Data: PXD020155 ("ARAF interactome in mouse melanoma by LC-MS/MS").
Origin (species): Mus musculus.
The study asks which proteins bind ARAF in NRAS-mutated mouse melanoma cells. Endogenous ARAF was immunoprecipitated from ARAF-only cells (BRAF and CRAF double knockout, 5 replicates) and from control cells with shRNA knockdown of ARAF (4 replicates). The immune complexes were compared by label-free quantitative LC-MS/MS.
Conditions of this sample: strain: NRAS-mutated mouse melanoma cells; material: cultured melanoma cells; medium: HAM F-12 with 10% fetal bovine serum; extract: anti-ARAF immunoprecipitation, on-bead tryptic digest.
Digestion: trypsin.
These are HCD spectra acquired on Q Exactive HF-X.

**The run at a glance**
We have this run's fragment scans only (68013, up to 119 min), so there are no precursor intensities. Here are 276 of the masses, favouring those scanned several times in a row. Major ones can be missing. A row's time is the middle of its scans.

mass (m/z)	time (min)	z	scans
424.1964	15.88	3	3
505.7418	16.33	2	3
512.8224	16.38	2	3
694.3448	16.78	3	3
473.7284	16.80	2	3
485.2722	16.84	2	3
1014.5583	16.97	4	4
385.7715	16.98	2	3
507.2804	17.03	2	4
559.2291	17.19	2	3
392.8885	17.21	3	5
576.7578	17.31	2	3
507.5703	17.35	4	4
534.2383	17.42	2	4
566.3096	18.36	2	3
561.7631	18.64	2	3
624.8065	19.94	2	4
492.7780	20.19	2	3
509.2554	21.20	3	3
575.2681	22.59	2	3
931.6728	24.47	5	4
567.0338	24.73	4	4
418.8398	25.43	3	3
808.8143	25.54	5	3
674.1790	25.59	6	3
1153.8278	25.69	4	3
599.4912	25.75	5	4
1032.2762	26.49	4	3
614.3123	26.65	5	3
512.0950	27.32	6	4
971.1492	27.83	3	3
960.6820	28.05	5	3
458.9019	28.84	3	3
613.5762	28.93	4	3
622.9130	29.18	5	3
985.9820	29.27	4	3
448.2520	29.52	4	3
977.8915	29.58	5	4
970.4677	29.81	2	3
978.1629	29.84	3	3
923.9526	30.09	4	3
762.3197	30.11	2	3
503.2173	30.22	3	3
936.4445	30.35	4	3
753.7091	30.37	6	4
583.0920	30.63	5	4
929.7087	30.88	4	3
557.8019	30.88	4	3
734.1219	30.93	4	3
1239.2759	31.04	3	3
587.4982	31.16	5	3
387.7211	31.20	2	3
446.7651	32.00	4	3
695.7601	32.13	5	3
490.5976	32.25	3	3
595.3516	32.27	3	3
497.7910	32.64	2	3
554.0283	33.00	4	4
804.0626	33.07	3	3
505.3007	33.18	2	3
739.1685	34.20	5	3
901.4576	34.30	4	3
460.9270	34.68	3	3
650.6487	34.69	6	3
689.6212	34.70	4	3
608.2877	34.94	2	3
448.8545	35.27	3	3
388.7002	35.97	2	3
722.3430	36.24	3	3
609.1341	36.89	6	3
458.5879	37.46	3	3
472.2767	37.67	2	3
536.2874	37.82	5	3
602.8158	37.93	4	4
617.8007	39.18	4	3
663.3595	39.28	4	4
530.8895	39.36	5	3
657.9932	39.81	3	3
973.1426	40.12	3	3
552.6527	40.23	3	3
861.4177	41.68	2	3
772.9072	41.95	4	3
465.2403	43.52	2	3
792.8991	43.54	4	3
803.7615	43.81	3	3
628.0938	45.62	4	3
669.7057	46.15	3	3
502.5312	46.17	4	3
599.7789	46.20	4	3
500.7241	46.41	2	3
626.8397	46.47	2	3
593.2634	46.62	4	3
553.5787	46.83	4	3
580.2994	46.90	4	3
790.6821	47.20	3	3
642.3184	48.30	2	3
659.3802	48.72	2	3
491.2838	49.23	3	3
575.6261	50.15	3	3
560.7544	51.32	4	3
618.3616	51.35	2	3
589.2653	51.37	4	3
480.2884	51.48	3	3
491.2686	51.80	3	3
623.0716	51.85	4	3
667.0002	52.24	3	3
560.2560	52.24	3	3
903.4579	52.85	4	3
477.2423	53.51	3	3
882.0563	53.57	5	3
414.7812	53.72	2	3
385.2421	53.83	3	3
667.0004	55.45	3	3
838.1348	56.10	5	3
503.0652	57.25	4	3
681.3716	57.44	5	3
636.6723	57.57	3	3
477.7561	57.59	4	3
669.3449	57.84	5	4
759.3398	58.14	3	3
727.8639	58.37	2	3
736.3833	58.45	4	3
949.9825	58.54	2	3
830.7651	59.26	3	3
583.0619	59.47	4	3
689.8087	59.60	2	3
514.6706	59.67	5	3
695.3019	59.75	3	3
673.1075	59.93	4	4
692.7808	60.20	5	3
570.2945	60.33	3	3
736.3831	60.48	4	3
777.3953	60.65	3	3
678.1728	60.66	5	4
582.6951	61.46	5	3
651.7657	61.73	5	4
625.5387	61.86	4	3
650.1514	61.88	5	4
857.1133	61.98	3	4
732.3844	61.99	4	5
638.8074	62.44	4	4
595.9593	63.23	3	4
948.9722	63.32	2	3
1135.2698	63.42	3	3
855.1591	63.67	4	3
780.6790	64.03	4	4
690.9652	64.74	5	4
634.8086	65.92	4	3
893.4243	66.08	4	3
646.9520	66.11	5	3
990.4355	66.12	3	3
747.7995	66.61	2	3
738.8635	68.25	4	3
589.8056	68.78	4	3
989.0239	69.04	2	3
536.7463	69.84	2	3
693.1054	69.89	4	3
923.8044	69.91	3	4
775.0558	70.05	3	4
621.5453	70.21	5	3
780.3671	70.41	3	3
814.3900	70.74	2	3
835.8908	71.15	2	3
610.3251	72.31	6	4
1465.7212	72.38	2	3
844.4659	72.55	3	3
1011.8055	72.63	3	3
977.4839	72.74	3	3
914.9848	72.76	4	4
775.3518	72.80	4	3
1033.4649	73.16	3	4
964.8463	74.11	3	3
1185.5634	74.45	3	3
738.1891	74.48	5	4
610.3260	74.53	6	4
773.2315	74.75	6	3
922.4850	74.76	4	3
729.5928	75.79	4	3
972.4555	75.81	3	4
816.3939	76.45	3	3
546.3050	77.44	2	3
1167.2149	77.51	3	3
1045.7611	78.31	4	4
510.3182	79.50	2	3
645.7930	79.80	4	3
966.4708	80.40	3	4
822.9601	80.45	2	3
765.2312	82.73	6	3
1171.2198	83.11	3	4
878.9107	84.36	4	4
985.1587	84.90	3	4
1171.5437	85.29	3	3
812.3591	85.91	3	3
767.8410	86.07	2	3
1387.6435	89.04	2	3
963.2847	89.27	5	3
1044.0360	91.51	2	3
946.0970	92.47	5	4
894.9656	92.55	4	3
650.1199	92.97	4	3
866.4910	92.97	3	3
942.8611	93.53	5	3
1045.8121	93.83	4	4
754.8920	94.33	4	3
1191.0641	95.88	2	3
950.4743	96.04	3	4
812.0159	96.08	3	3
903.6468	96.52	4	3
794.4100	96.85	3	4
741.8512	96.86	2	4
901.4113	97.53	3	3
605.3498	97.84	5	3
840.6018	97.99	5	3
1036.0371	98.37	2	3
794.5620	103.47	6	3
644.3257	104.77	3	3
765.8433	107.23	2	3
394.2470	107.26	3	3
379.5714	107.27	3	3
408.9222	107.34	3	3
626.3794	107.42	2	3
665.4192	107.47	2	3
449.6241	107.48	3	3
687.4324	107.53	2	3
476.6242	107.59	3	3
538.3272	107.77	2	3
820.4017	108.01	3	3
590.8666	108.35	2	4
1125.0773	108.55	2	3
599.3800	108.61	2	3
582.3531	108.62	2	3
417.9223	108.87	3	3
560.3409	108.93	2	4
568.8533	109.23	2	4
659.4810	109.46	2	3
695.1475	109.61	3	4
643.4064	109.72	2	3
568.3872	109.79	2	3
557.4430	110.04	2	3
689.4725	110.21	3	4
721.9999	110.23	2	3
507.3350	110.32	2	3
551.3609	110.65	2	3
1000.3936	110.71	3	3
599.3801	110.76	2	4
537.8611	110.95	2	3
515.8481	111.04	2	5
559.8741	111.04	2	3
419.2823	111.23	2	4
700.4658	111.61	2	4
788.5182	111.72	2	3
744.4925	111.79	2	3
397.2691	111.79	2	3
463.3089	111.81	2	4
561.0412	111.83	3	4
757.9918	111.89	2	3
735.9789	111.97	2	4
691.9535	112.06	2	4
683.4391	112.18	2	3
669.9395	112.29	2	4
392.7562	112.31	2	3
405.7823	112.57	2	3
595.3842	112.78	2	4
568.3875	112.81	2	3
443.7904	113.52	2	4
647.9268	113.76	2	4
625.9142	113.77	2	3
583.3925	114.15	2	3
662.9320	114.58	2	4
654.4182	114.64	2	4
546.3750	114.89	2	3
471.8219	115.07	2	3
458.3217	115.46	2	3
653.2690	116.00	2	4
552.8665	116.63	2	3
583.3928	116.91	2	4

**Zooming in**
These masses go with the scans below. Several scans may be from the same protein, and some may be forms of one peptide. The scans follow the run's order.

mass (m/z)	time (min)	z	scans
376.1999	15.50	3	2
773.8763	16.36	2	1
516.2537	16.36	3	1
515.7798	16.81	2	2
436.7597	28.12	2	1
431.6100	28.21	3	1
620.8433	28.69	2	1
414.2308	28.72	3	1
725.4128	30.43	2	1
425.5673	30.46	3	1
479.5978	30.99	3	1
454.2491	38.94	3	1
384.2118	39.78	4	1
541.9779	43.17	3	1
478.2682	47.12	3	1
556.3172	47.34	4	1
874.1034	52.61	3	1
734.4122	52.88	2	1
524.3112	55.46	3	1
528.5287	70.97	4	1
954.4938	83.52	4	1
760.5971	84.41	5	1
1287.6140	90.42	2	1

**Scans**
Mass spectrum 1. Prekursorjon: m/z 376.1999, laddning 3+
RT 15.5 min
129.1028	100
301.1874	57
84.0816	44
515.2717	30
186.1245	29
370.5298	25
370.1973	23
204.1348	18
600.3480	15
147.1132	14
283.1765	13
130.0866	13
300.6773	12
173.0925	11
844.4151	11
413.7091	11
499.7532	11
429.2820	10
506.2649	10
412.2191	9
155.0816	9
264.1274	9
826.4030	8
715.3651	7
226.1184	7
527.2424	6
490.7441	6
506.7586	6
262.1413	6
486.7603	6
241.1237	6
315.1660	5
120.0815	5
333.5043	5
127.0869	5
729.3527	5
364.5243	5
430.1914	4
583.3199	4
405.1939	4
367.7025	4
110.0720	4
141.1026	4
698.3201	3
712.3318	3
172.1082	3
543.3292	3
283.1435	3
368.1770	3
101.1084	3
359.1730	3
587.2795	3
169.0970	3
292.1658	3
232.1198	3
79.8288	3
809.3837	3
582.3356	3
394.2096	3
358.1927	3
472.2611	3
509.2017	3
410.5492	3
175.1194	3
Peak annotations: 147.1132 y1; 204.1348 y2; 301.1874 y3; 429.2820 y4; 543.3292 y5; 600.3480 y6; 300.6773 y6^2+; 358.1927 y7^2+; 844.4151 y8; 486.7603 y9^2+; 515.2717 y10^2+; 155.0816 b2; 283.1765 b3; 412.2191 b4; 527.2424 b5; 264.1274 b5^2+; 826.4030 b8; 413.7091 b8^2+; 490.7441 b10^2+; 129.1028 y1-H2O; 130.0866 y1-NH3; 186.1245 y2-H2O; 583.3199 y6-NH3; 292.1658 y6-NH3^2+; 506.2649 y10-H2O^2+; 506.7586 y10-NH3^2+; 394.2096 b4-H2O; 809.3837 b8-NH3; 405.1939 b8-NH3^2+; 127.0869 a2; 370.1973 precursor-H2O^3+; 315.1660 int GKE; 430.1914 int GKED; 84.0816 imm K-NH3; 101.1084 imm K; 370.5298 precursor-H2O^3+ isotope
Best match: PGKEDGNKPGK
Reliability: good, 90%
Protein: Immunoglobulin G-binding protein A (spa, P38507, Staphylococcus aureus), a common contaminant

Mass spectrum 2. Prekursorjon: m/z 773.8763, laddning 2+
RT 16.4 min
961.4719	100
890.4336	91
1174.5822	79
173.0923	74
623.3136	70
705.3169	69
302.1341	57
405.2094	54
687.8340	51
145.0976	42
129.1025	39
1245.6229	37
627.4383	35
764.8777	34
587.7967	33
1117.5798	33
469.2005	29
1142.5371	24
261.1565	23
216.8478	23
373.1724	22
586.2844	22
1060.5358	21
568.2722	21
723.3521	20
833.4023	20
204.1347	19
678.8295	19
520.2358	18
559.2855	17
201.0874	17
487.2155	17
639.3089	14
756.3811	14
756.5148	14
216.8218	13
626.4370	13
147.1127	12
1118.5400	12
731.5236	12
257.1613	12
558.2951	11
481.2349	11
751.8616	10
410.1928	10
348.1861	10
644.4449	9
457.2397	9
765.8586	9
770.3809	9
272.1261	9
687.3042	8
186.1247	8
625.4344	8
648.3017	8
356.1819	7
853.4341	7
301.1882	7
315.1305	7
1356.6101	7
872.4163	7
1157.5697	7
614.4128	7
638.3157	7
Peak annotations: 147.1127 y1; 204.1347 y2; 261.1565 y3; 348.1861 y4; 405.2094 y5; 520.2358 y6; 648.3017 y7; 705.3169 y8; 833.4023 y9; 890.4336 y10; 961.4719 y11; 481.2349 y11^2+; 1060.5358 y12; 559.2855 y13^2+; 1174.5822 y14; 587.7967 y14^2+; 1245.6229 y15; 623.3136 y15^2+; 687.8340 y16^2+; 723.3521 y17^2+; 173.0923 b2; 302.1341 b3; 373.1724 b4; 487.2155 b6; 586.2844 b7; 1142.5371 b13; 129.1025 y1-H2O; 186.1247 y2-H2O; 687.3042 y8-H2O; 872.4163 y10-H2O; 678.8295 y16-H2O^2+; 469.2005 b6-H2O; 568.2722 b7-H2O; 639.3089 b8-H2O; 145.0976 a2; 764.8777 precursor-H2O^2+; 201.0874 int AE; 257.1613 int AGK; 272.1261 int AEA; 315.1305 int EAGG
Best match: TAEAGGVAGKGQDGSGGK
Reliability: firm, 99%
Protein: Poly [ADP-ribose] polymerase (Parp1, Q921K2)

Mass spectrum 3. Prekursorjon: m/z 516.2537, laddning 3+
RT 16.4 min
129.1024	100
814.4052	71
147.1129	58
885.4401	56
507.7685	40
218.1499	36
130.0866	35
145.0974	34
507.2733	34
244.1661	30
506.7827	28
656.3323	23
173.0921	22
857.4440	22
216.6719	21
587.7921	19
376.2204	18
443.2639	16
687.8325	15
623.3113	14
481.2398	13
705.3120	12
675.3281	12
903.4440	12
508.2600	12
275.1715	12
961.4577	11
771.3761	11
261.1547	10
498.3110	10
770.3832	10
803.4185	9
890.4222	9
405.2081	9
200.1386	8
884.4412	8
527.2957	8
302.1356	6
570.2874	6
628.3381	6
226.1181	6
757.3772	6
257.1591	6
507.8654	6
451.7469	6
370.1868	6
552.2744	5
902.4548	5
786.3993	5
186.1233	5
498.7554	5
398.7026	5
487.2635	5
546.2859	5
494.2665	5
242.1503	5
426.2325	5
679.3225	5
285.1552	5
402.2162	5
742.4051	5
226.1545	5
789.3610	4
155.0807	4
Same neutral mass as scan 2, at another charge and at about the same time. Recurring here: scan 2's y5, y8, y10, y11, y11^2+, y14^2+, y15^2+ and y16^2+.
Peak annotations: 147.1129 y1; 261.1547 y3; 405.2081 y5; 705.3120 y8; 890.4222 y10; 961.4577 y11; 481.2398 y11^2+; 587.7921 y14^2+; 623.3113 y15^2+; 687.8325 y16^2+; 173.0921 b2; 302.1356 b3; 129.1024 y1-H2O; 130.0866 y1-NH3; 186.1233 y2-H2O; 679.3225 y16-NH3^2+; 155.0807 b2-H2O; 145.0974 a2; 257.1591 int AGK; 285.1552 int AGGV
Best match: TAEAGGVAGKGQDGSGGK
Reliability: firm, 99%
Protein: Poly [ADP-ribose] polymerase (Parp1, Q921K2)
Likely co-fragmented peptide: RLQEETGAK/2 at m/z 516.28, with 218.1499 y2; 275.1715 y3; 376.2204 y4; 527.2957 b4; 656.3323 b5; 757.3772 b6; 814.4052 b7; 885.4401 b8

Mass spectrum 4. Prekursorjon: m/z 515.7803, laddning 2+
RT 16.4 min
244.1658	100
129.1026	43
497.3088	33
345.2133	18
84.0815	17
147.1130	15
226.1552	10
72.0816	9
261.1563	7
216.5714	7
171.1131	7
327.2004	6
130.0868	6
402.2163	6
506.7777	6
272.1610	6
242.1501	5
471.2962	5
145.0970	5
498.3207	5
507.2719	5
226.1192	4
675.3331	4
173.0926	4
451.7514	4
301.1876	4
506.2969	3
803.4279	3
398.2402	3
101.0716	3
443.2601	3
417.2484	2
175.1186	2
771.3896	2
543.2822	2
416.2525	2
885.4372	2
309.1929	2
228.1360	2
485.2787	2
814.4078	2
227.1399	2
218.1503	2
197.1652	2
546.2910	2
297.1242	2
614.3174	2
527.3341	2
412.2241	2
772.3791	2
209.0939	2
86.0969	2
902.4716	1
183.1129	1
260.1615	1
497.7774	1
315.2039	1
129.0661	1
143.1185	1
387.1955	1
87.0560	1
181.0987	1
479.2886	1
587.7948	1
Peak annotations: 147.1130 y1; 261.1563 y2; 417.2484 y4; 546.2910 y5; 675.3331 y6; 803.4279 y7; 402.2163 y7^2+; 451.7514 y8^2+; 129.0661 b2; 228.1360 b3; 485.2787 b5; 614.3174 b6; 129.1026 y1-H2O; 130.0868 y1-NH3; 101.0716 a2; 506.7777 precursor-H2O^2+; 507.2719 precursor-NH3^2+; 72.0816 imm V; 84.0815 imm K-NH3; 87.0560 imm N
Best match: GAVKEEGVNK
Reliability: firm, 99%
Protein: Poly [ADP-ribose] polymerase (Parp1, Q921K2)

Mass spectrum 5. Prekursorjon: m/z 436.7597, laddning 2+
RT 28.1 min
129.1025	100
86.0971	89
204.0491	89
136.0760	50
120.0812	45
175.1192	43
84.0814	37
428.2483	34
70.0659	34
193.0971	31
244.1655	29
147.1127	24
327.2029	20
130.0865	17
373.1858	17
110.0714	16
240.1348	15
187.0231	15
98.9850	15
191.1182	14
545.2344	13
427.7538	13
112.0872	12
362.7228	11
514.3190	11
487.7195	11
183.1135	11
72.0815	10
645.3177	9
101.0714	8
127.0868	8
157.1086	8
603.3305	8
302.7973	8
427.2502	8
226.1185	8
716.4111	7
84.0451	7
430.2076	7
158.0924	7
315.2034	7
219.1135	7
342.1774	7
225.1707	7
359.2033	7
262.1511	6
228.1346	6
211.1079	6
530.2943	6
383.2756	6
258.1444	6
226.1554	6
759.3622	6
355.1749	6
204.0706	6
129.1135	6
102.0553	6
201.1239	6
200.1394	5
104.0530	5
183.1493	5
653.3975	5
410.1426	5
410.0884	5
Peak annotations: 175.1192 y1; 262.1511 y2; 359.2033 y3; 603.3305 y5; 716.4111 y6; 383.2756 b3; 514.3190 b4; 157.1086 y1-H2O; 158.0924 y1-NH3; 342.1774 y3-NH3; 129.1135 a1; 427.7538 precursor-H2O^2+; 428.2483 precursor-NH3^2+; 70.0659 imm P; 86.0971 imm L/I; 104.0530 imm M; 112.0872 imm R-NH3
Best match: RLLMPSR
Reliability: firm, 99%
Protein: Metastasis-associated protein MTA1 (Mta1, Q8K4B0)

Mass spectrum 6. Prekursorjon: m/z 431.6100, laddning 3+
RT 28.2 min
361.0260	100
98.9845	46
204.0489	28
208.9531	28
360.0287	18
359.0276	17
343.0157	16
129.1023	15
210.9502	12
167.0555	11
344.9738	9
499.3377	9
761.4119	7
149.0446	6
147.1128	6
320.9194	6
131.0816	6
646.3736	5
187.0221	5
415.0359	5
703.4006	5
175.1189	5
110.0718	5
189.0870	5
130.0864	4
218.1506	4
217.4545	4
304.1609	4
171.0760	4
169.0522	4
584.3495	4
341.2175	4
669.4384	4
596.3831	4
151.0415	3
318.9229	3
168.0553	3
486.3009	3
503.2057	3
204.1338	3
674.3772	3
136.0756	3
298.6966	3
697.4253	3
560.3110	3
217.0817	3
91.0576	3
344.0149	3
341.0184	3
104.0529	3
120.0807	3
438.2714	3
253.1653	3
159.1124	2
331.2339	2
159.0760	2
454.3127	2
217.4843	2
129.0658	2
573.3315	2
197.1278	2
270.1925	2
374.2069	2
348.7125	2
Peak annotations: 175.1189 y1; 499.3377 y4; 596.3831 y5; 298.6966 y5^2+; 584.3495 b6; 697.4253 b7; 669.4384 a7
Best match: LIRGGSLPPVKR
Reliability: good, 90%
Protein: Metastasis-associated protein MTA1 (Mta1, Q8K4B0)

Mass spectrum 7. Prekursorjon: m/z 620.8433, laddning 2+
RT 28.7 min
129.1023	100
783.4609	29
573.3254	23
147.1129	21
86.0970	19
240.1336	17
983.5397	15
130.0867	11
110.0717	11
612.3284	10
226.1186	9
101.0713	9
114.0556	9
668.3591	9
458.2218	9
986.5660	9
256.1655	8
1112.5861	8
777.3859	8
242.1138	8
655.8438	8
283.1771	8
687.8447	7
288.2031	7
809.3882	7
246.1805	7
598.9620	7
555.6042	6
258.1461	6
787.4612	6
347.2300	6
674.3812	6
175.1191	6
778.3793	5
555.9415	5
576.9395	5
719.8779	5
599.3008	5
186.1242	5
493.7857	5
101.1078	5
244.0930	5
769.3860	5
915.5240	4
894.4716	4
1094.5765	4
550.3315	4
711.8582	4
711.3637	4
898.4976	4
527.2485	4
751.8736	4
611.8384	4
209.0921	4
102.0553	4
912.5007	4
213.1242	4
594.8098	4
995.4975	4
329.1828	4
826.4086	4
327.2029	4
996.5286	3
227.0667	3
Peak annotations: 147.1129 y1; 246.1805 y2; 347.2300 y3; 573.3254 y5; 783.4609 y7; 912.5007 y8; 983.5397 y9; 1112.5861 y10; 258.1461 b2; 329.1828 b3; 458.2218 b4; 668.3591 b6; 894.4716 b8; 995.4975 b9; 1094.5765 b10; 129.1023 y1-H2O; 130.0867 y1-NH3; 240.1336 b2-H2O; 101.1078 a1; 611.8384 precursor-H2O^2+; 612.3284 precursor-NH3^2+; 86.0970 imm L/I; 102.0553 imm E
Best match: KEAEPLPETVK
Reliability: firm, 99%
Protein: Mediator of RNA polymerase II transcription subunit 6 (Med6, Q921D4)
Likely co-fragmented peptide: AAIAQLNGKEVK/2 at m/z 621.36, with 256.1655 b3; 327.2029 b4; 674.3812 y6; 915.5240 y8; 986.5660 y9

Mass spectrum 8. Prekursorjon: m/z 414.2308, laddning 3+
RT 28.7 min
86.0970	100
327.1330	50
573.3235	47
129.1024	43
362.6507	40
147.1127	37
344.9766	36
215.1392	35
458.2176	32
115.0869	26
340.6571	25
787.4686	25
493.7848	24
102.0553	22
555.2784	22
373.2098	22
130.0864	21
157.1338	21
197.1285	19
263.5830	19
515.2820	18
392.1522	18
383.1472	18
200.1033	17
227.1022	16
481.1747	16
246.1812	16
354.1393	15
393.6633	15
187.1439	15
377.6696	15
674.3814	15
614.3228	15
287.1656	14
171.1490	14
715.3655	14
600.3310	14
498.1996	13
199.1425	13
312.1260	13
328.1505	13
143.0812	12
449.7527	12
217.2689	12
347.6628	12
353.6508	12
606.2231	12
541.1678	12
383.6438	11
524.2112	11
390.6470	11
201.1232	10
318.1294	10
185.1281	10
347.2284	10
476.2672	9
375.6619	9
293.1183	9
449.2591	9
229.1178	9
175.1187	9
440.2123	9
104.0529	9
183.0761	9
Same neutral mass as scan 7, at another charge and at about the same time. Shared peaks include that scan's y1, y2, y3 and y5.
Peak annotations: 147.1127 y1; 246.1812 y2; 347.2284 y3; 476.2672 y4; 573.3235 y5; 287.1656 y5^2+; 555.2784 b5; 129.1024 y1-H2O; 130.0864 y1-NH3; 440.2123 b4-H2O; 328.1505 int PET; 86.0970 imm L/I; 102.0553 imm E
Best match: KEAEPLPETVK
Reliability: firm, 99%
Protein: Mediator of RNA polymerase II transcription subunit 6 (Med6, Q921D4)

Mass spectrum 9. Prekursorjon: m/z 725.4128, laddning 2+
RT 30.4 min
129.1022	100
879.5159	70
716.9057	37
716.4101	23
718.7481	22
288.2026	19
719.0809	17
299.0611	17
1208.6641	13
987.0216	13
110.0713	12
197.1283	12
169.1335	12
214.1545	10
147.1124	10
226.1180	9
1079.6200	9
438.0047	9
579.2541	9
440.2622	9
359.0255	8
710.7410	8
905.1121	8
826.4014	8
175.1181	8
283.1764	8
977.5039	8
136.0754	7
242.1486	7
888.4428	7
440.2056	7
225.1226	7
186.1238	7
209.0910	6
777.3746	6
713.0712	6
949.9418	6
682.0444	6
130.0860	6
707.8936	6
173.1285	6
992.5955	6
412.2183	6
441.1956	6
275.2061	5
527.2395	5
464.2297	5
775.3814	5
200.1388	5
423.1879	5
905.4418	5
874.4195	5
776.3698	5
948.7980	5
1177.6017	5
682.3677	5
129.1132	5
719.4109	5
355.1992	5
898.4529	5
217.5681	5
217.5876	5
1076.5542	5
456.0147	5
Peak annotations: 147.1124 y1; 879.5159 y8; 440.2622 y8^2+; 992.5955 y9; 1079.6200 y10; 1208.6641 y11; 242.1486 b2; 977.5039 b9; 129.1022 y1-H2O; 130.0860 y1-NH3; 186.1238 y2-H2O; 225.1226 b2-NH3; 440.2056 b4-H2O; 441.1956 b4-NH3; 214.1545 a2; 716.4101 precursor-H2O^2+; 716.9057 precursor-NH3^2+; 110.0713 imm H; 129.1132 imm R
Best match: QLESLPATHIRGK
Reliability: firm, 99%
Protein: Metastasis-associated protein MTA1 (Mta1, Q8K4B0)

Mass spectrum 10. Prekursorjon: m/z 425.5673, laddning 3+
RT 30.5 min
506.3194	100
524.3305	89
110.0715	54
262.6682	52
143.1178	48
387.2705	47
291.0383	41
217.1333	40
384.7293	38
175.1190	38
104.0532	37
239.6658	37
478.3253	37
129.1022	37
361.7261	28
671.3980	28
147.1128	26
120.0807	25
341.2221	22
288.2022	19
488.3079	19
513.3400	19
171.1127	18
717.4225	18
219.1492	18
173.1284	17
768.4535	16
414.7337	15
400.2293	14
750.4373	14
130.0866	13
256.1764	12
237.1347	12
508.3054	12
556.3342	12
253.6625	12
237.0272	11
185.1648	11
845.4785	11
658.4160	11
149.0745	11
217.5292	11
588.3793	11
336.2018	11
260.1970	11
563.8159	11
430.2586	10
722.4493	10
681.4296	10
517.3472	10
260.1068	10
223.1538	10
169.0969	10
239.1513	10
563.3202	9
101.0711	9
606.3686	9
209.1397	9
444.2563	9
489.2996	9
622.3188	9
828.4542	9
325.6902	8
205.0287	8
Peak annotations: 147.1128 y1; 260.1970 y2; 517.3472 y4; 588.3793 y5; 717.4225 y6; 845.4785 y7; 508.3054 y9^2+; 260.1068 b2; 129.1022 y1-H2O; 130.0866 y1-NH3; 828.4542 y7-NH3; 414.7337 y7-NH3^2+; 563.3202 y10-H2O^2+; 563.8159 y10-NH3^2+; 101.0711 imm Q; 104.0532 imm M
Best match: MQAVQEATRLK
Reliability: good, 90%
Protein: Plectin (Plec, Q9QXS1)
Likely co-fragmented peptide: VRLHPFHVIR/3 at m/z 425.26, with 175.1190 y1; 256.1764 b2; 288.2022 y2; 387.2705 y3; 506.3194 b4; 524.3305 y4; 671.3980 y5; 750.4373 b6; 768.4535 y6

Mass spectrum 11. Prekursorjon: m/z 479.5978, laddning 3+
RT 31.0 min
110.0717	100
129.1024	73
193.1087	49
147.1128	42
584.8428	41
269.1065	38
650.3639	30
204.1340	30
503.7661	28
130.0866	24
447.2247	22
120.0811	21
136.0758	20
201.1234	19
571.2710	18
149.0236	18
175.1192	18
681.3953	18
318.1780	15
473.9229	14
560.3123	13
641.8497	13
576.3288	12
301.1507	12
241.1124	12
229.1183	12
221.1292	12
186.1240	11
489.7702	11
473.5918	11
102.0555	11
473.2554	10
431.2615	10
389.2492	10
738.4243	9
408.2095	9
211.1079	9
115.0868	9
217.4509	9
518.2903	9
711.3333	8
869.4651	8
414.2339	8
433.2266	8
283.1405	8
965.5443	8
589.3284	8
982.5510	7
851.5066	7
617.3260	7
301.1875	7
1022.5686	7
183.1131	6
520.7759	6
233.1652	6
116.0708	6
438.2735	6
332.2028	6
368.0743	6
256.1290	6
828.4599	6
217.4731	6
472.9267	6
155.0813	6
Peak annotations: 147.1128 y1; 204.1340 y2; 318.1780 y3; 431.2615 y4; 584.8428 y11^2+; 650.3639 y12^2+; 269.1065 b2; 447.2247 b8^2+; 503.7661 b9^2+; 560.3123 b10^2+; 617.3260 b11^2+; 129.1024 y1-H2O; 130.0866 y1-NH3; 186.1240 y2-H2O; 301.1507 y3-NH3; 414.2339 y4-NH3; 576.3288 y11-NH3^2+; 641.8497 y12-NH3^2+; 241.1124 a2; 473.5918 precursor-H2O^3+; 473.9229 precursor-NH3^3+; 155.0813 int GP; 110.0717 imm H
Best match: HMGPSRNLLLNGK
Reliability: firm, 99%
Protein: Metastasis-associated protein MTA1 (Mta1, Q8K4B0)

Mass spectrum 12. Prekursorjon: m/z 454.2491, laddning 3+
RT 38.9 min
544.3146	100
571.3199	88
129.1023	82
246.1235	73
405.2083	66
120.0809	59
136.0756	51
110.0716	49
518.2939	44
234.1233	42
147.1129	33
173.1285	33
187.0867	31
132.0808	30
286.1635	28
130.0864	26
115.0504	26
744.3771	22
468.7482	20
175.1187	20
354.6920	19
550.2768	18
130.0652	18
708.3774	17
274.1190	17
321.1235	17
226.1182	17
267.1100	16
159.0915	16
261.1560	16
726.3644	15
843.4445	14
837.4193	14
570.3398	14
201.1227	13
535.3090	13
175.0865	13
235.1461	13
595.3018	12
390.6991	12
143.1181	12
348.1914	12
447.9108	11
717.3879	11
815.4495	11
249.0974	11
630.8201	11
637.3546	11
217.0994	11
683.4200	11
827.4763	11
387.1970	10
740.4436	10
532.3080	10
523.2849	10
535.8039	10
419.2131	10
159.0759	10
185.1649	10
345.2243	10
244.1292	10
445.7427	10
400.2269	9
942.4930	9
Peak annotations: 147.1129 y1; 261.1560 y2; 348.1914 y3; 405.2083 y4; 518.2939 y5; 544.3146 y11^2+; 637.3546 y12^2+; 274.1190 b2; 744.3771 b7; 843.4445 b8; 129.1023 y1-H2O; 130.0864 y1-NH3; 244.1292 y2-NH3; 387.1970 y4-H2O; 535.3090 y11-H2O^2+; 535.8039 y11-NH3^2+; 726.3644 b7-H2O; 246.1235 a2; 815.4495 a8; 159.0915 imm W
Best match: SWGRVGTVIGSNK
Reliability: firm, 99%
Protein: Poly [ADP-ribose] polymerase (Parp1, Q921K2)
Likely co-fragmented peptide: NFYVEHPEVAR/3 at m/z 454.23, with 175.1187 y1; 345.2243 y3; 571.3199 y5; 708.3774 y6; 837.4193 y7

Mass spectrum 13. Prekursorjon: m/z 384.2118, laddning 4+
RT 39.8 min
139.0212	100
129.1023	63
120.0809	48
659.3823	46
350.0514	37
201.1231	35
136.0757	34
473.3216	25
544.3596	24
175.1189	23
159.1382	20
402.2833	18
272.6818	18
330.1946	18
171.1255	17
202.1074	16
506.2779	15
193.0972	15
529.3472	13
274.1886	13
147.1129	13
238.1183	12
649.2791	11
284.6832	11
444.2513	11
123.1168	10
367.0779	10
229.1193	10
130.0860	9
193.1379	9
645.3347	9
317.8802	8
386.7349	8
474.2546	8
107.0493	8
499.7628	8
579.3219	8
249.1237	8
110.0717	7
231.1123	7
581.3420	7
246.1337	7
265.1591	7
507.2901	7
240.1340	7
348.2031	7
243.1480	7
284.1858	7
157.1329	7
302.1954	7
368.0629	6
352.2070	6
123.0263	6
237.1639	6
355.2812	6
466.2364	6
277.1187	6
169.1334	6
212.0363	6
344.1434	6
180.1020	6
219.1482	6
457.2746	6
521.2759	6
Peak annotations: 175.1189 y1; 274.1886 y2; 402.2833 y3; 473.3216 y4; 237.1639 y4^2+; 544.3596 y5; 272.6818 y5^2+; 659.3823 y6; 330.1946 y6^2+; 386.7349 y7^2+; 444.2513 y8^2+; 474.2546 y12^3+; 499.7628 y9-H2O^2+; 344.1434 int DID; 120.0809 imm F
Best match: IKEFEDIDAAKVR
Reliability: firm, 99%
Protein: Transcription initiation factor TFIID subunit 3 (Taf3, Q5HZG4)

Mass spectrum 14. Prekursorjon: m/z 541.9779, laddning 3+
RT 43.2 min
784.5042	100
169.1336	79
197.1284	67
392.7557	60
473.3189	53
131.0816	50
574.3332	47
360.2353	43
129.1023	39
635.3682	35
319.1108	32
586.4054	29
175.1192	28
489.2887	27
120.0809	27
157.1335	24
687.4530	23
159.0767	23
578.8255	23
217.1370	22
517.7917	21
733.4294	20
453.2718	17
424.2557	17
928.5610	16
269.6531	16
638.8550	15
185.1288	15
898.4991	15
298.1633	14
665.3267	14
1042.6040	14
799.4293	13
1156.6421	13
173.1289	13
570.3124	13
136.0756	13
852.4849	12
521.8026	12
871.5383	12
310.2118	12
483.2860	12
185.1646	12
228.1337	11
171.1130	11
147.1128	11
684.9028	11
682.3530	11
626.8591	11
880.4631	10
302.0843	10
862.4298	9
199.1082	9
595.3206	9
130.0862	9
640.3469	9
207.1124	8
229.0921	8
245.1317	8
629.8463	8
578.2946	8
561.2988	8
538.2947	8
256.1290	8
Peak annotations: 175.1192 y1; 360.2353 y3; 473.3189 y4; 586.4054 y5; 687.4530 y6; 784.5042 y7; 392.7557 y7^2+; 871.5383 y8; 928.5610 y9; 1042.6040 y10; 521.8026 y10^2+; 1156.6421 y11; 578.8255 y11^2+; 635.3682 y12^2+; 684.9028 y13^2+; 733.4294 y14^2+; 489.2887 y14^3+; 159.0767 b2; 256.1290 b3; 570.3124 y11-NH3^2+; 626.8591 y12-NH3^2+; 131.0816 a2; 228.1337 a3; 169.1336 int PV-CO; 171.1130 int LG; 197.1284 int PV; 199.1082 int PT; 229.0921 int NN; 310.2118 int PVI; 424.2557 int PVIN; 595.3206 int PVINNG
Best match: SAPVINNGSPTILGKR
Reliability: firm, 99%
Protein: Metastasis-associated protein MTA1 (Mta1, Q8K4B0)

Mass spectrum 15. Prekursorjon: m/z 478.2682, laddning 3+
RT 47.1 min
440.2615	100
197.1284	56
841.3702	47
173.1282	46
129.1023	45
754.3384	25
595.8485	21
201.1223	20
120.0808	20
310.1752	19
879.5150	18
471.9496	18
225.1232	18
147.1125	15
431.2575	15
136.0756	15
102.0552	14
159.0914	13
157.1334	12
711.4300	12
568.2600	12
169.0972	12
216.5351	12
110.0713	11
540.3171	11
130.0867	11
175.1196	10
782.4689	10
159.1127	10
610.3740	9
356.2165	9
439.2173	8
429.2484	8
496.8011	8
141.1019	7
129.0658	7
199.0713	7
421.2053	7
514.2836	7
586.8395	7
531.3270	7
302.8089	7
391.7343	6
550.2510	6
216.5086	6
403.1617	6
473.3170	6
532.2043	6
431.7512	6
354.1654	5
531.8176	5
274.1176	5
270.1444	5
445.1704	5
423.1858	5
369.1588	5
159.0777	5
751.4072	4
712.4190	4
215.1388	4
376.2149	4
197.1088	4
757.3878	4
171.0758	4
Compared with scan 9, the neutral mass is about 17.03 Da lighter. The peaks in common include scan 9's y1, y8 and y8^2+. Moved by the same mass: that scan's b2 to 225.1232.
Peak annotations: 147.1125 y1; 473.3170 y4; 610.3740 y5; 711.4300 y6; 356.2165 y6^2+; 782.4689 y7; 391.7343 y7^2+; 879.5150 y8; 440.2615 y8^2+; 496.8011 y9^2+; 540.3171 y10^2+; 225.1232 b2; 354.1654 b3; 129.1023 y1-H2O; 130.0867 y1-NH3; 431.2575 y8-H2O^2+; 431.7512 y8-NH3^2+; 423.1858 b4-H2O; 197.1284 a2; 270.1444 int PAT; 102.0552 imm E; 110.0713 imm H
Best match: [-17.0265]-QLESLPATHIRGK
Reliability: firm, 99%
Protein: Metastasis-associated protein MTA1 (Mta1, Q8K4B0)
Likely co-fragmented peptide: ISWEEYK/2 at m/z 477.73, with 201.1223 b2; 310.1752 y2; 439.2173 y3; 568.2600 y4; 754.3384 y5; 841.3702 y6

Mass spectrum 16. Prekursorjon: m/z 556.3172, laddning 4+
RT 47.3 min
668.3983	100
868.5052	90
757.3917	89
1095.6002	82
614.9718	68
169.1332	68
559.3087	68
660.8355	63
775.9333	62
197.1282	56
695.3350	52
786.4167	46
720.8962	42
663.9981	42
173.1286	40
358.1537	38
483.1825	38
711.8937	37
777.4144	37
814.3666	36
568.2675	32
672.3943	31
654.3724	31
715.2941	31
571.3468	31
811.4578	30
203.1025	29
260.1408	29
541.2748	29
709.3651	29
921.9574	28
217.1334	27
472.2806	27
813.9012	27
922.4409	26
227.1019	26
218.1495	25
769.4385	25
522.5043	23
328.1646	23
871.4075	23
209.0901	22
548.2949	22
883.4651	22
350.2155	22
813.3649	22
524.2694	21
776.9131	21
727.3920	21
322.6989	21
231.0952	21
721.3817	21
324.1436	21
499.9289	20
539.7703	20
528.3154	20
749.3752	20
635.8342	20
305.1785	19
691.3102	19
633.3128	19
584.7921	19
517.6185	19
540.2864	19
Peak annotations: 173.1286 y3^2+; 571.3468 y5; 668.3983 y6; 1095.6002 y10; 775.9333 y14^2+; 517.6185 y14^3+; 559.3087 b5; 672.3943 b6; 769.4385 b7; 868.5052 b8; 654.3724 b6-H2O
Best match: TVKETIPVMKPTQTPPEVVK
Reliability: good, 90%
Protein: Transcription initiation factor TFIID subunit 3 (Taf3, Q5HZG4)

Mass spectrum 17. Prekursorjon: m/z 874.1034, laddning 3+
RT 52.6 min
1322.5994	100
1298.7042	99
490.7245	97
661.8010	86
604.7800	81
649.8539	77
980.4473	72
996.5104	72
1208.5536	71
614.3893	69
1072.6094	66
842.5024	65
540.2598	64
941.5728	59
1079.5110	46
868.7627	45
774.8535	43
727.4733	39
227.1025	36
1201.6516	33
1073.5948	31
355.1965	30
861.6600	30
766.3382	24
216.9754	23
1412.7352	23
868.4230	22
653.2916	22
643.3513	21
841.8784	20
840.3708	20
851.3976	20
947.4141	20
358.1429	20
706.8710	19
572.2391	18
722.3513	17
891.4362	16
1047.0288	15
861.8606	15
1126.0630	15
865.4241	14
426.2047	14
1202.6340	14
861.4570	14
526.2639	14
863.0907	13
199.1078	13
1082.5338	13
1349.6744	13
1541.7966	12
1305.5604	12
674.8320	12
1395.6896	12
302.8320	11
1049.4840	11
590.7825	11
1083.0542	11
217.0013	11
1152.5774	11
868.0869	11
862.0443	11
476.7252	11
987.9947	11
Peak annotations: 614.3893 y5; 727.4733 y6; 842.5024 y7; 941.5728 y8; 1072.6094 y9; 1201.6516 y10; 1298.7042 y11; 649.8539 y11^2+; 1412.7352 y12; 706.8710 y12^2+; 1541.7966 y13; 722.3513 b6; 851.3976 b7; 426.2047 b7^2+; 980.4473 b8; 490.7245 b8^2+; 1079.5110 b9; 540.2598 b9^2+; 1208.5536 b10; 604.7800 b10^2+; 1322.5994 b11; 661.8010 b11^2+; 774.8535 b13^2+; 840.3708 b14^2+; 947.4141 b16^2+; 1305.5604 b11-NH3; 653.2916 b11-NH3^2+; 766.3382 b13-NH3^2+; 868.0869 precursor-H2O^3+; 868.4230 precursor-NH3^3+; 199.1078 int PE-CO; 227.1025 int PE; 355.1965 int PEK; 358.1429 int PEM; 572.2391 int PEMVD; 868.7627 precursor-NH3^3+ isotope
Best match: HAREVEEEVENPEMVDLPEKLK
Reliability: firm, 99%
Protein: a variant or close relative of Metastasis-associated protein MTA1 (Mta1, Q8K4B0)

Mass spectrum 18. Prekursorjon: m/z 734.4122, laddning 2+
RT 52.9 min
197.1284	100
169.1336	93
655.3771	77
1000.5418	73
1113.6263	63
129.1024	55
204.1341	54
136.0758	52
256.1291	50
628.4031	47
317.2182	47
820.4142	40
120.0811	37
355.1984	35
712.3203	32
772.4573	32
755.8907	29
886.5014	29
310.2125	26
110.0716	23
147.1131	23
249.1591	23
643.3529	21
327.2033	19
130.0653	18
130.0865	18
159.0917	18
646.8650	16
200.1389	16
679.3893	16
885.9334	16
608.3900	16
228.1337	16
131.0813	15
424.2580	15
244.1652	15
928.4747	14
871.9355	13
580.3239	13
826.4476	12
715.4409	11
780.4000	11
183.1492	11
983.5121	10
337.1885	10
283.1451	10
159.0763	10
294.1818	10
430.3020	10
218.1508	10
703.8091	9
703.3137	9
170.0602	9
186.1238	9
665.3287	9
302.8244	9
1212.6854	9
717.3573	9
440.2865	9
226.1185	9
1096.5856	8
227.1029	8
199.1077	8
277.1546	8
Against scan 14, the neutral mass is about 156.10 Da lighter. The peaks in common include that scan's b2 and b3. Moved by the same mass: that scan's y3 to 204.1341 (y2 here), y4 to 317.2182 (y3 here), y5 to 430.3020 (y4 here), y7 to 628.4031 (y6 here), y8 to 715.4409 (y7 here).
Peak annotations: 147.1131 y1; 204.1341 y2; 317.2182 y3; 430.3020 y4; 628.4031 y6; 715.4409 y7; 772.4573 y8; 886.5014 y9; 1000.5418 y10; 1113.6263 y11; 1212.6854 y12; 655.3771 y13^2+; 159.0763 b2; 256.1291 b3; 355.1984 b4; 129.1024 y1-H2O; 130.0865 y1-NH3; 186.1238 y2-H2O; 983.5121 y10-NH3; 646.8650 y13-NH3^2+; 337.1885 b4-H2O; 131.0813 a2; 228.1337 a3; 327.2033 a4; 169.1336 int PV-CO; 197.1284 int PV; 199.1077 int PT; 310.2125 int PVI; 424.2580 int PVIN
Best match: SAPVINNGSPTILGK
Reliability: firm, 99%
Protein: Metastasis-associated protein MTA1 (Mta1, Q8K4B0)

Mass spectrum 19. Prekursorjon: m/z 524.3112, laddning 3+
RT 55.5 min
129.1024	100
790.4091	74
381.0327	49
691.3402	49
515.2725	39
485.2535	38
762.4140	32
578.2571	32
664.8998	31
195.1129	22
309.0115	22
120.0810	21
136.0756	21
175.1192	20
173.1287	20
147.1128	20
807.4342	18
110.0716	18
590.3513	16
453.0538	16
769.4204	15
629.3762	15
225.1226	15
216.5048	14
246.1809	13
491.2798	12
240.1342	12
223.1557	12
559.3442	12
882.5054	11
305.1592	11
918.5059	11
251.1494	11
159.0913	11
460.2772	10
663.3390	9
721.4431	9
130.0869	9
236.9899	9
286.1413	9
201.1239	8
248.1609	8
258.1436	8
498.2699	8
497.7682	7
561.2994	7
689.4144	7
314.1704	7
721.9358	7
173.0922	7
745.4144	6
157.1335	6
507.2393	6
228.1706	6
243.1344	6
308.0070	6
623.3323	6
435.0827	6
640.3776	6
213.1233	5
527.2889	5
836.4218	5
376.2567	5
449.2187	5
Peak annotations: 147.1128 y1; 248.1609 y2; 376.2567 y3; 491.2798 y4; 590.3513 y5; 689.4144 y6; 629.3762 y11^2+; 664.8998 y12^2+; 721.4431 y13^2+; 243.1344 b2; 314.1704 b3; 640.3776 b6; 769.4204 b7; 882.5054 b8; 129.1024 y1-H2O; 130.0869 y1-NH3; 225.1226 b2-H2O
Best match: [+42.0106]-SLALRGELVVDKTK
Reliability: firm, 99%
Protein: Centrin-3 (Cetn3, O35648)

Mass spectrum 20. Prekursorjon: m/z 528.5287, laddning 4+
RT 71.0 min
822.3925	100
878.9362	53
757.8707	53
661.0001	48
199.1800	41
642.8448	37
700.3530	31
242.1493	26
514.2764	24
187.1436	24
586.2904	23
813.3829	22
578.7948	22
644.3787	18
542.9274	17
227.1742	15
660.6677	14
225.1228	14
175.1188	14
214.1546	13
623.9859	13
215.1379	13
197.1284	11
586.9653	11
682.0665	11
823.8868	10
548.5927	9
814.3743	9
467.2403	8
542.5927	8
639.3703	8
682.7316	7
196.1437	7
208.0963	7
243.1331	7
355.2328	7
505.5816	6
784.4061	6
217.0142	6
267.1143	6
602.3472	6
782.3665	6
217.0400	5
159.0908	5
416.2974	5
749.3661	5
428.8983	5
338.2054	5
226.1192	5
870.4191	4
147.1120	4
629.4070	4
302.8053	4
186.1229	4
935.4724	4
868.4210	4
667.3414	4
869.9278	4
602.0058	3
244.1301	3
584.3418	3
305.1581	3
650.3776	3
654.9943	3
Peak annotations: 175.1188 y1; 784.4061 y5; 514.2764 y7^2+; 578.7948 y8^2+; 642.8448 y9^2+; 428.8983 y9^3+; 700.3530 y10^2+; 467.2403 y10^3+; 757.8707 y11^2+; 505.5816 y11^3+; 822.3925 y12^2+; 548.5927 y12^3+; 878.9362 y13^2+; 935.4724 y14^2+; 623.9859 y14^3+; 242.1493 b2; 355.2328 b3; 586.2904 b10^2+; 305.1581 y2-NH3; 749.3661 y11-NH3^2+; 813.3829 y12-H2O^2+; 869.9278 y13-H2O^2+; 870.4191 y13-NH3^2+; 225.1228 b2-NH3; 338.2054 b3-NH3; 214.1546 a2; 199.1800 int LL-CO; 215.1379 int LE-CO; 227.1742 int LL; 243.1331 int LE; 244.1301 int DK; 159.0908 imm W
Best match: LQLLEDDKESRYWIFR
Reliability: firm, 99%
Protein: Poly [ADP-ribose] polymerase (Parp1, Q921K2)

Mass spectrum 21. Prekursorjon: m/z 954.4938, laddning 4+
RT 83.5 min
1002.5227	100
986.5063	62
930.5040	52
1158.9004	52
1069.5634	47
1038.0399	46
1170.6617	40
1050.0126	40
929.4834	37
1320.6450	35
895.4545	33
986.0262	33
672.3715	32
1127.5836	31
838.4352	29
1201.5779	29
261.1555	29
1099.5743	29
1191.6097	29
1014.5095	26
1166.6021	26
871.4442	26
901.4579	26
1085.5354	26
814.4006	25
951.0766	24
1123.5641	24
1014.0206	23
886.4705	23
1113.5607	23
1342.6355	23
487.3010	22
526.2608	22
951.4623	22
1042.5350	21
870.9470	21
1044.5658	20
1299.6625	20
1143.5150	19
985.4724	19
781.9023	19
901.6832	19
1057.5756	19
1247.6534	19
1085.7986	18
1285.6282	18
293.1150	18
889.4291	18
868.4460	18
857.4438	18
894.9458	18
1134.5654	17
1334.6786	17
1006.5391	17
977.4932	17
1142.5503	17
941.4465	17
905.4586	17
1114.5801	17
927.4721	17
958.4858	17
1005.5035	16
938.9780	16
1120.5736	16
Peak annotations: 487.3010 y4; 1044.5658 y9; 1191.6097 y10; 1320.6450 y11; 781.9023 y13^2+; 838.4352 y14^2+; 930.5040 y16^2+; 1038.0399 y18^2+; 1166.6021 y21^2+; 951.4623 y25^3+; 1158.9004 y31^3+; 901.4579 y32^4+; 814.4006 b15^2+; 870.9470 b16^2+; 1014.0206 b19^2+; 886.4705 y15-NH3^2+; 986.0262 y17-NH3^2+; 1114.5801 y20-NH3^2+; 905.4586 b17-H2O^2+; 1005.5035 b19-NH3^2+; 526.2608 int PNGEK; 871.4442 b16^2+ isotope
Best match: IVKPNGEKPDEFESGISQALLELEM[+15.9949]NSDLKAQLR
Reliability: good, 90%
Protein: Small ribosomal subunit protein eS7 (Rps7, P62082)

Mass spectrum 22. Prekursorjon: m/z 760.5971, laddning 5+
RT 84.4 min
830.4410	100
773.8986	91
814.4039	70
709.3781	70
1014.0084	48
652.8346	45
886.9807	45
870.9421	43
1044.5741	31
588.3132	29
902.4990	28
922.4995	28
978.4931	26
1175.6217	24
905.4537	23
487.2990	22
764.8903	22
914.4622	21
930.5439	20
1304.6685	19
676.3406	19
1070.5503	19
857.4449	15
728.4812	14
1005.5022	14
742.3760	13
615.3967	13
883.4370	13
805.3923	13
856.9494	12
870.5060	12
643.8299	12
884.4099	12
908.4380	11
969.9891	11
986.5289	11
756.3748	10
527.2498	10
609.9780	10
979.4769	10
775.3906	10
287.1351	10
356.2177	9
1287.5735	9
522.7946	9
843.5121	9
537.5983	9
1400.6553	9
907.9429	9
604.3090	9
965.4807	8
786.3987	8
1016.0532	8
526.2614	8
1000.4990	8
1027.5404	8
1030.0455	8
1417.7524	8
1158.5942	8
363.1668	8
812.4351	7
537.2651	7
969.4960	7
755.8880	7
Compared with scan 21, the neutral mass is about 16.00 Da lighter. The peaks in common include that scan's b15^2+, b16^2+, b19^2+, y4 and y9. Shifted by that mass, divided by the ion's charge: scan 21's y10 to 1175.6217, y11 to 1304.6685, y13^2+ to 773.8986, y14^2+ to 830.4410, y16^2+ to 922.4995.
Peak annotations: 487.2990 y4; 615.3967 y5; 728.4812 y6; 843.5121 y7; 930.5439 y8; 1044.5741 y9; 522.7946 y9^2+; 1175.6217 y10; 588.3132 y10^2+; 1304.6685 y11; 652.8346 y11^2+; 1417.7524 y12; 709.3781 y12^2+; 773.8986 y13^2+; 830.4410 y14^2+; 886.9807 y15^2+; 922.4995 y16^2+; 986.5289 y17^2+; 1030.0455 y18^2+; 742.3760 b13^2+; 814.4039 b15^2+; 870.9421 b16^2+; 914.4622 b17^2+; 609.9780 b17^3+; 978.4931 b18^2+; 1014.0084 b19^2+; 676.3406 b19^3+; 1070.5503 b20^2+; 1027.5404 y9-NH3; 643.8299 y11-H2O^2+; 764.8903 y13-H2O^2+; 805.3923 b15-H2O^2+; 905.4537 b17-H2O^2+; 969.4960 b18-H2O^2+; 969.9891 b18-NH3^2+; 1005.5022 b19-NH3^2+; 287.1351 int SQA; 356.2177 int LLE; 526.2614 int PNGEK
Best match: IVKPNGEKPDEFESGISQALLELEMNSDLKAQLR
Reliability: firm, 99%
Protein: Small ribosomal subunit protein eS7 (Rps7, P62082)

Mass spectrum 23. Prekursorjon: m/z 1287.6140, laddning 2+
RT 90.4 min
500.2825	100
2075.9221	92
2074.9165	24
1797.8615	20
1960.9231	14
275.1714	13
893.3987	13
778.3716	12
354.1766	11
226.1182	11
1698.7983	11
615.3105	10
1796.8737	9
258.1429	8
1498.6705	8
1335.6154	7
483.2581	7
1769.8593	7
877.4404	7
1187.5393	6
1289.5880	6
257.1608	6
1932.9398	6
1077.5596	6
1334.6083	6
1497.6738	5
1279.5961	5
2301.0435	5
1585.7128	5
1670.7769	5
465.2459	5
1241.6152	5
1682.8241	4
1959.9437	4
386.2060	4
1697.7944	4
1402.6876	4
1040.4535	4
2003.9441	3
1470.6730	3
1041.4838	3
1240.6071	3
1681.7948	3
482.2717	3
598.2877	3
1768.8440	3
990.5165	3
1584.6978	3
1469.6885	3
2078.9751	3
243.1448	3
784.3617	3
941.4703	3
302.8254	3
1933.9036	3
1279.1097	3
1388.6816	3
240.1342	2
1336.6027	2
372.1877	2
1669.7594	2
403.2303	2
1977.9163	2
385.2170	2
Peak annotations: 275.1714 y2; 403.2303 y3; 500.2825 y4; 615.3105 y5; 877.4404 y7; 990.5165 y8; 1077.5596 y9; 1240.6071 y10; 1041.4838 y16^2+; 778.3716 b6; 893.3987 b7; 1040.4535 b8; 1187.5393 b9; 1334.6083 b10; 1497.6738 b11; 1584.6978 b12; 1697.7944 b13; 1796.8737 b14; 1959.9437 b15; 2074.9165 b16; 257.1608 y2-H2O; 258.1429 y2-NH3; 385.2170 y3-H2O; 386.2060 y3-NH3; 482.2717 y4-H2O; 483.2581 y4-NH3; 598.2877 y5-NH3; 1279.1097 precursor-NH3^2+; 226.1182 int PQ; 354.1766 int PQQ; 1241.6152 y10 isotope; 1335.6154 b10 isotope; 1498.6705 b11 isotope; 1585.7128 b12 isotope
Best match: SYLEREDFFFYSLVYDPQQK
Reliability: firm, 99%
Protein: Metastasis-associated protein MTA1 (Mta1, Q8K4B0)

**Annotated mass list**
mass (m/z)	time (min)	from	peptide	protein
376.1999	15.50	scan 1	PGKEDGNKPGK	spa of Staphylococcus aureus, a contaminant
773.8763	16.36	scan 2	TAEAGGVAGKGQDGSGGK	Parp1
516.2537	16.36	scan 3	TAEAGGVAGKGQDGSGGK	Parp1
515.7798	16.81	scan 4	GAVKEEGVNK	Parp1
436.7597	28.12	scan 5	RLLMPSR	Mta1
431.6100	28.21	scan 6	LIRGGSLPPVKR	Mta1
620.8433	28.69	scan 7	KEAEPLPETVK	Med6
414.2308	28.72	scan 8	KEAEPLPETVK	Med6
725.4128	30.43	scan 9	QLESLPATHIRGK	Mta1
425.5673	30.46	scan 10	MQAVQEATRLK	Plec
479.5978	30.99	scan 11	HMGPSRNLLLNGK	Mta1
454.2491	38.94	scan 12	SWGRVGTVIGSNK	Parp1
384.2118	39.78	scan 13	IKEFEDIDAAKVR	Taf3
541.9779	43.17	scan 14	SAPVINNGSPTILGKR	Mta1
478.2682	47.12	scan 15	[-17.0265]-QLESLPATHIRGK	Mta1
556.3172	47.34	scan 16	TVKETIPVMKPTQTPPEVVK	Taf3
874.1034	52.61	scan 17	HAREVEEEVENPEMVDLPEKLK	a variant or close relative of Mta1
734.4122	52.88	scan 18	SAPVINNGSPTILGK	Mta1
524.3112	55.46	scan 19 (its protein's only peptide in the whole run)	[+42.0106]-SLALRGELVVDKTK	Cetn3 (rests on one peptide)
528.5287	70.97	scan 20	LQLLEDDKESRYWIFR	Parp1
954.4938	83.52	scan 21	IVKPNGEKPDEFESGISQALLELEM[+15.9949]NSDLKAQLR	Rps7
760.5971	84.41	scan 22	IVKPNGEKPDEFESGISQALLELEMNSDLKAQLR	Rps7
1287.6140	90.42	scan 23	SYLEREDFFFYSLVYDPQQK	Mta1

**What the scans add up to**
- Scans 2, 3, 4, 12 and 20: 4 peptides of Poly [ADP-ribose] polymerase (Parp1, Q921K2). These scans cover residues 88-105, 509-518 and 572-600 of its 1014 residues.
- Scans 5, 6, 9, 11, 14, 15, 17, 18 and 23: 8 peptides of Metastasis-associated protein MTA1 (Mta1, Q8K4B0) or of its close relatives.
- Scans 13 and 16: 2 peptides of Transcription initiation factor TFIID subunit 3 (Taf3, Q5HZG4). These scans cover residues 352-371 and 593-605 of its 932 residues.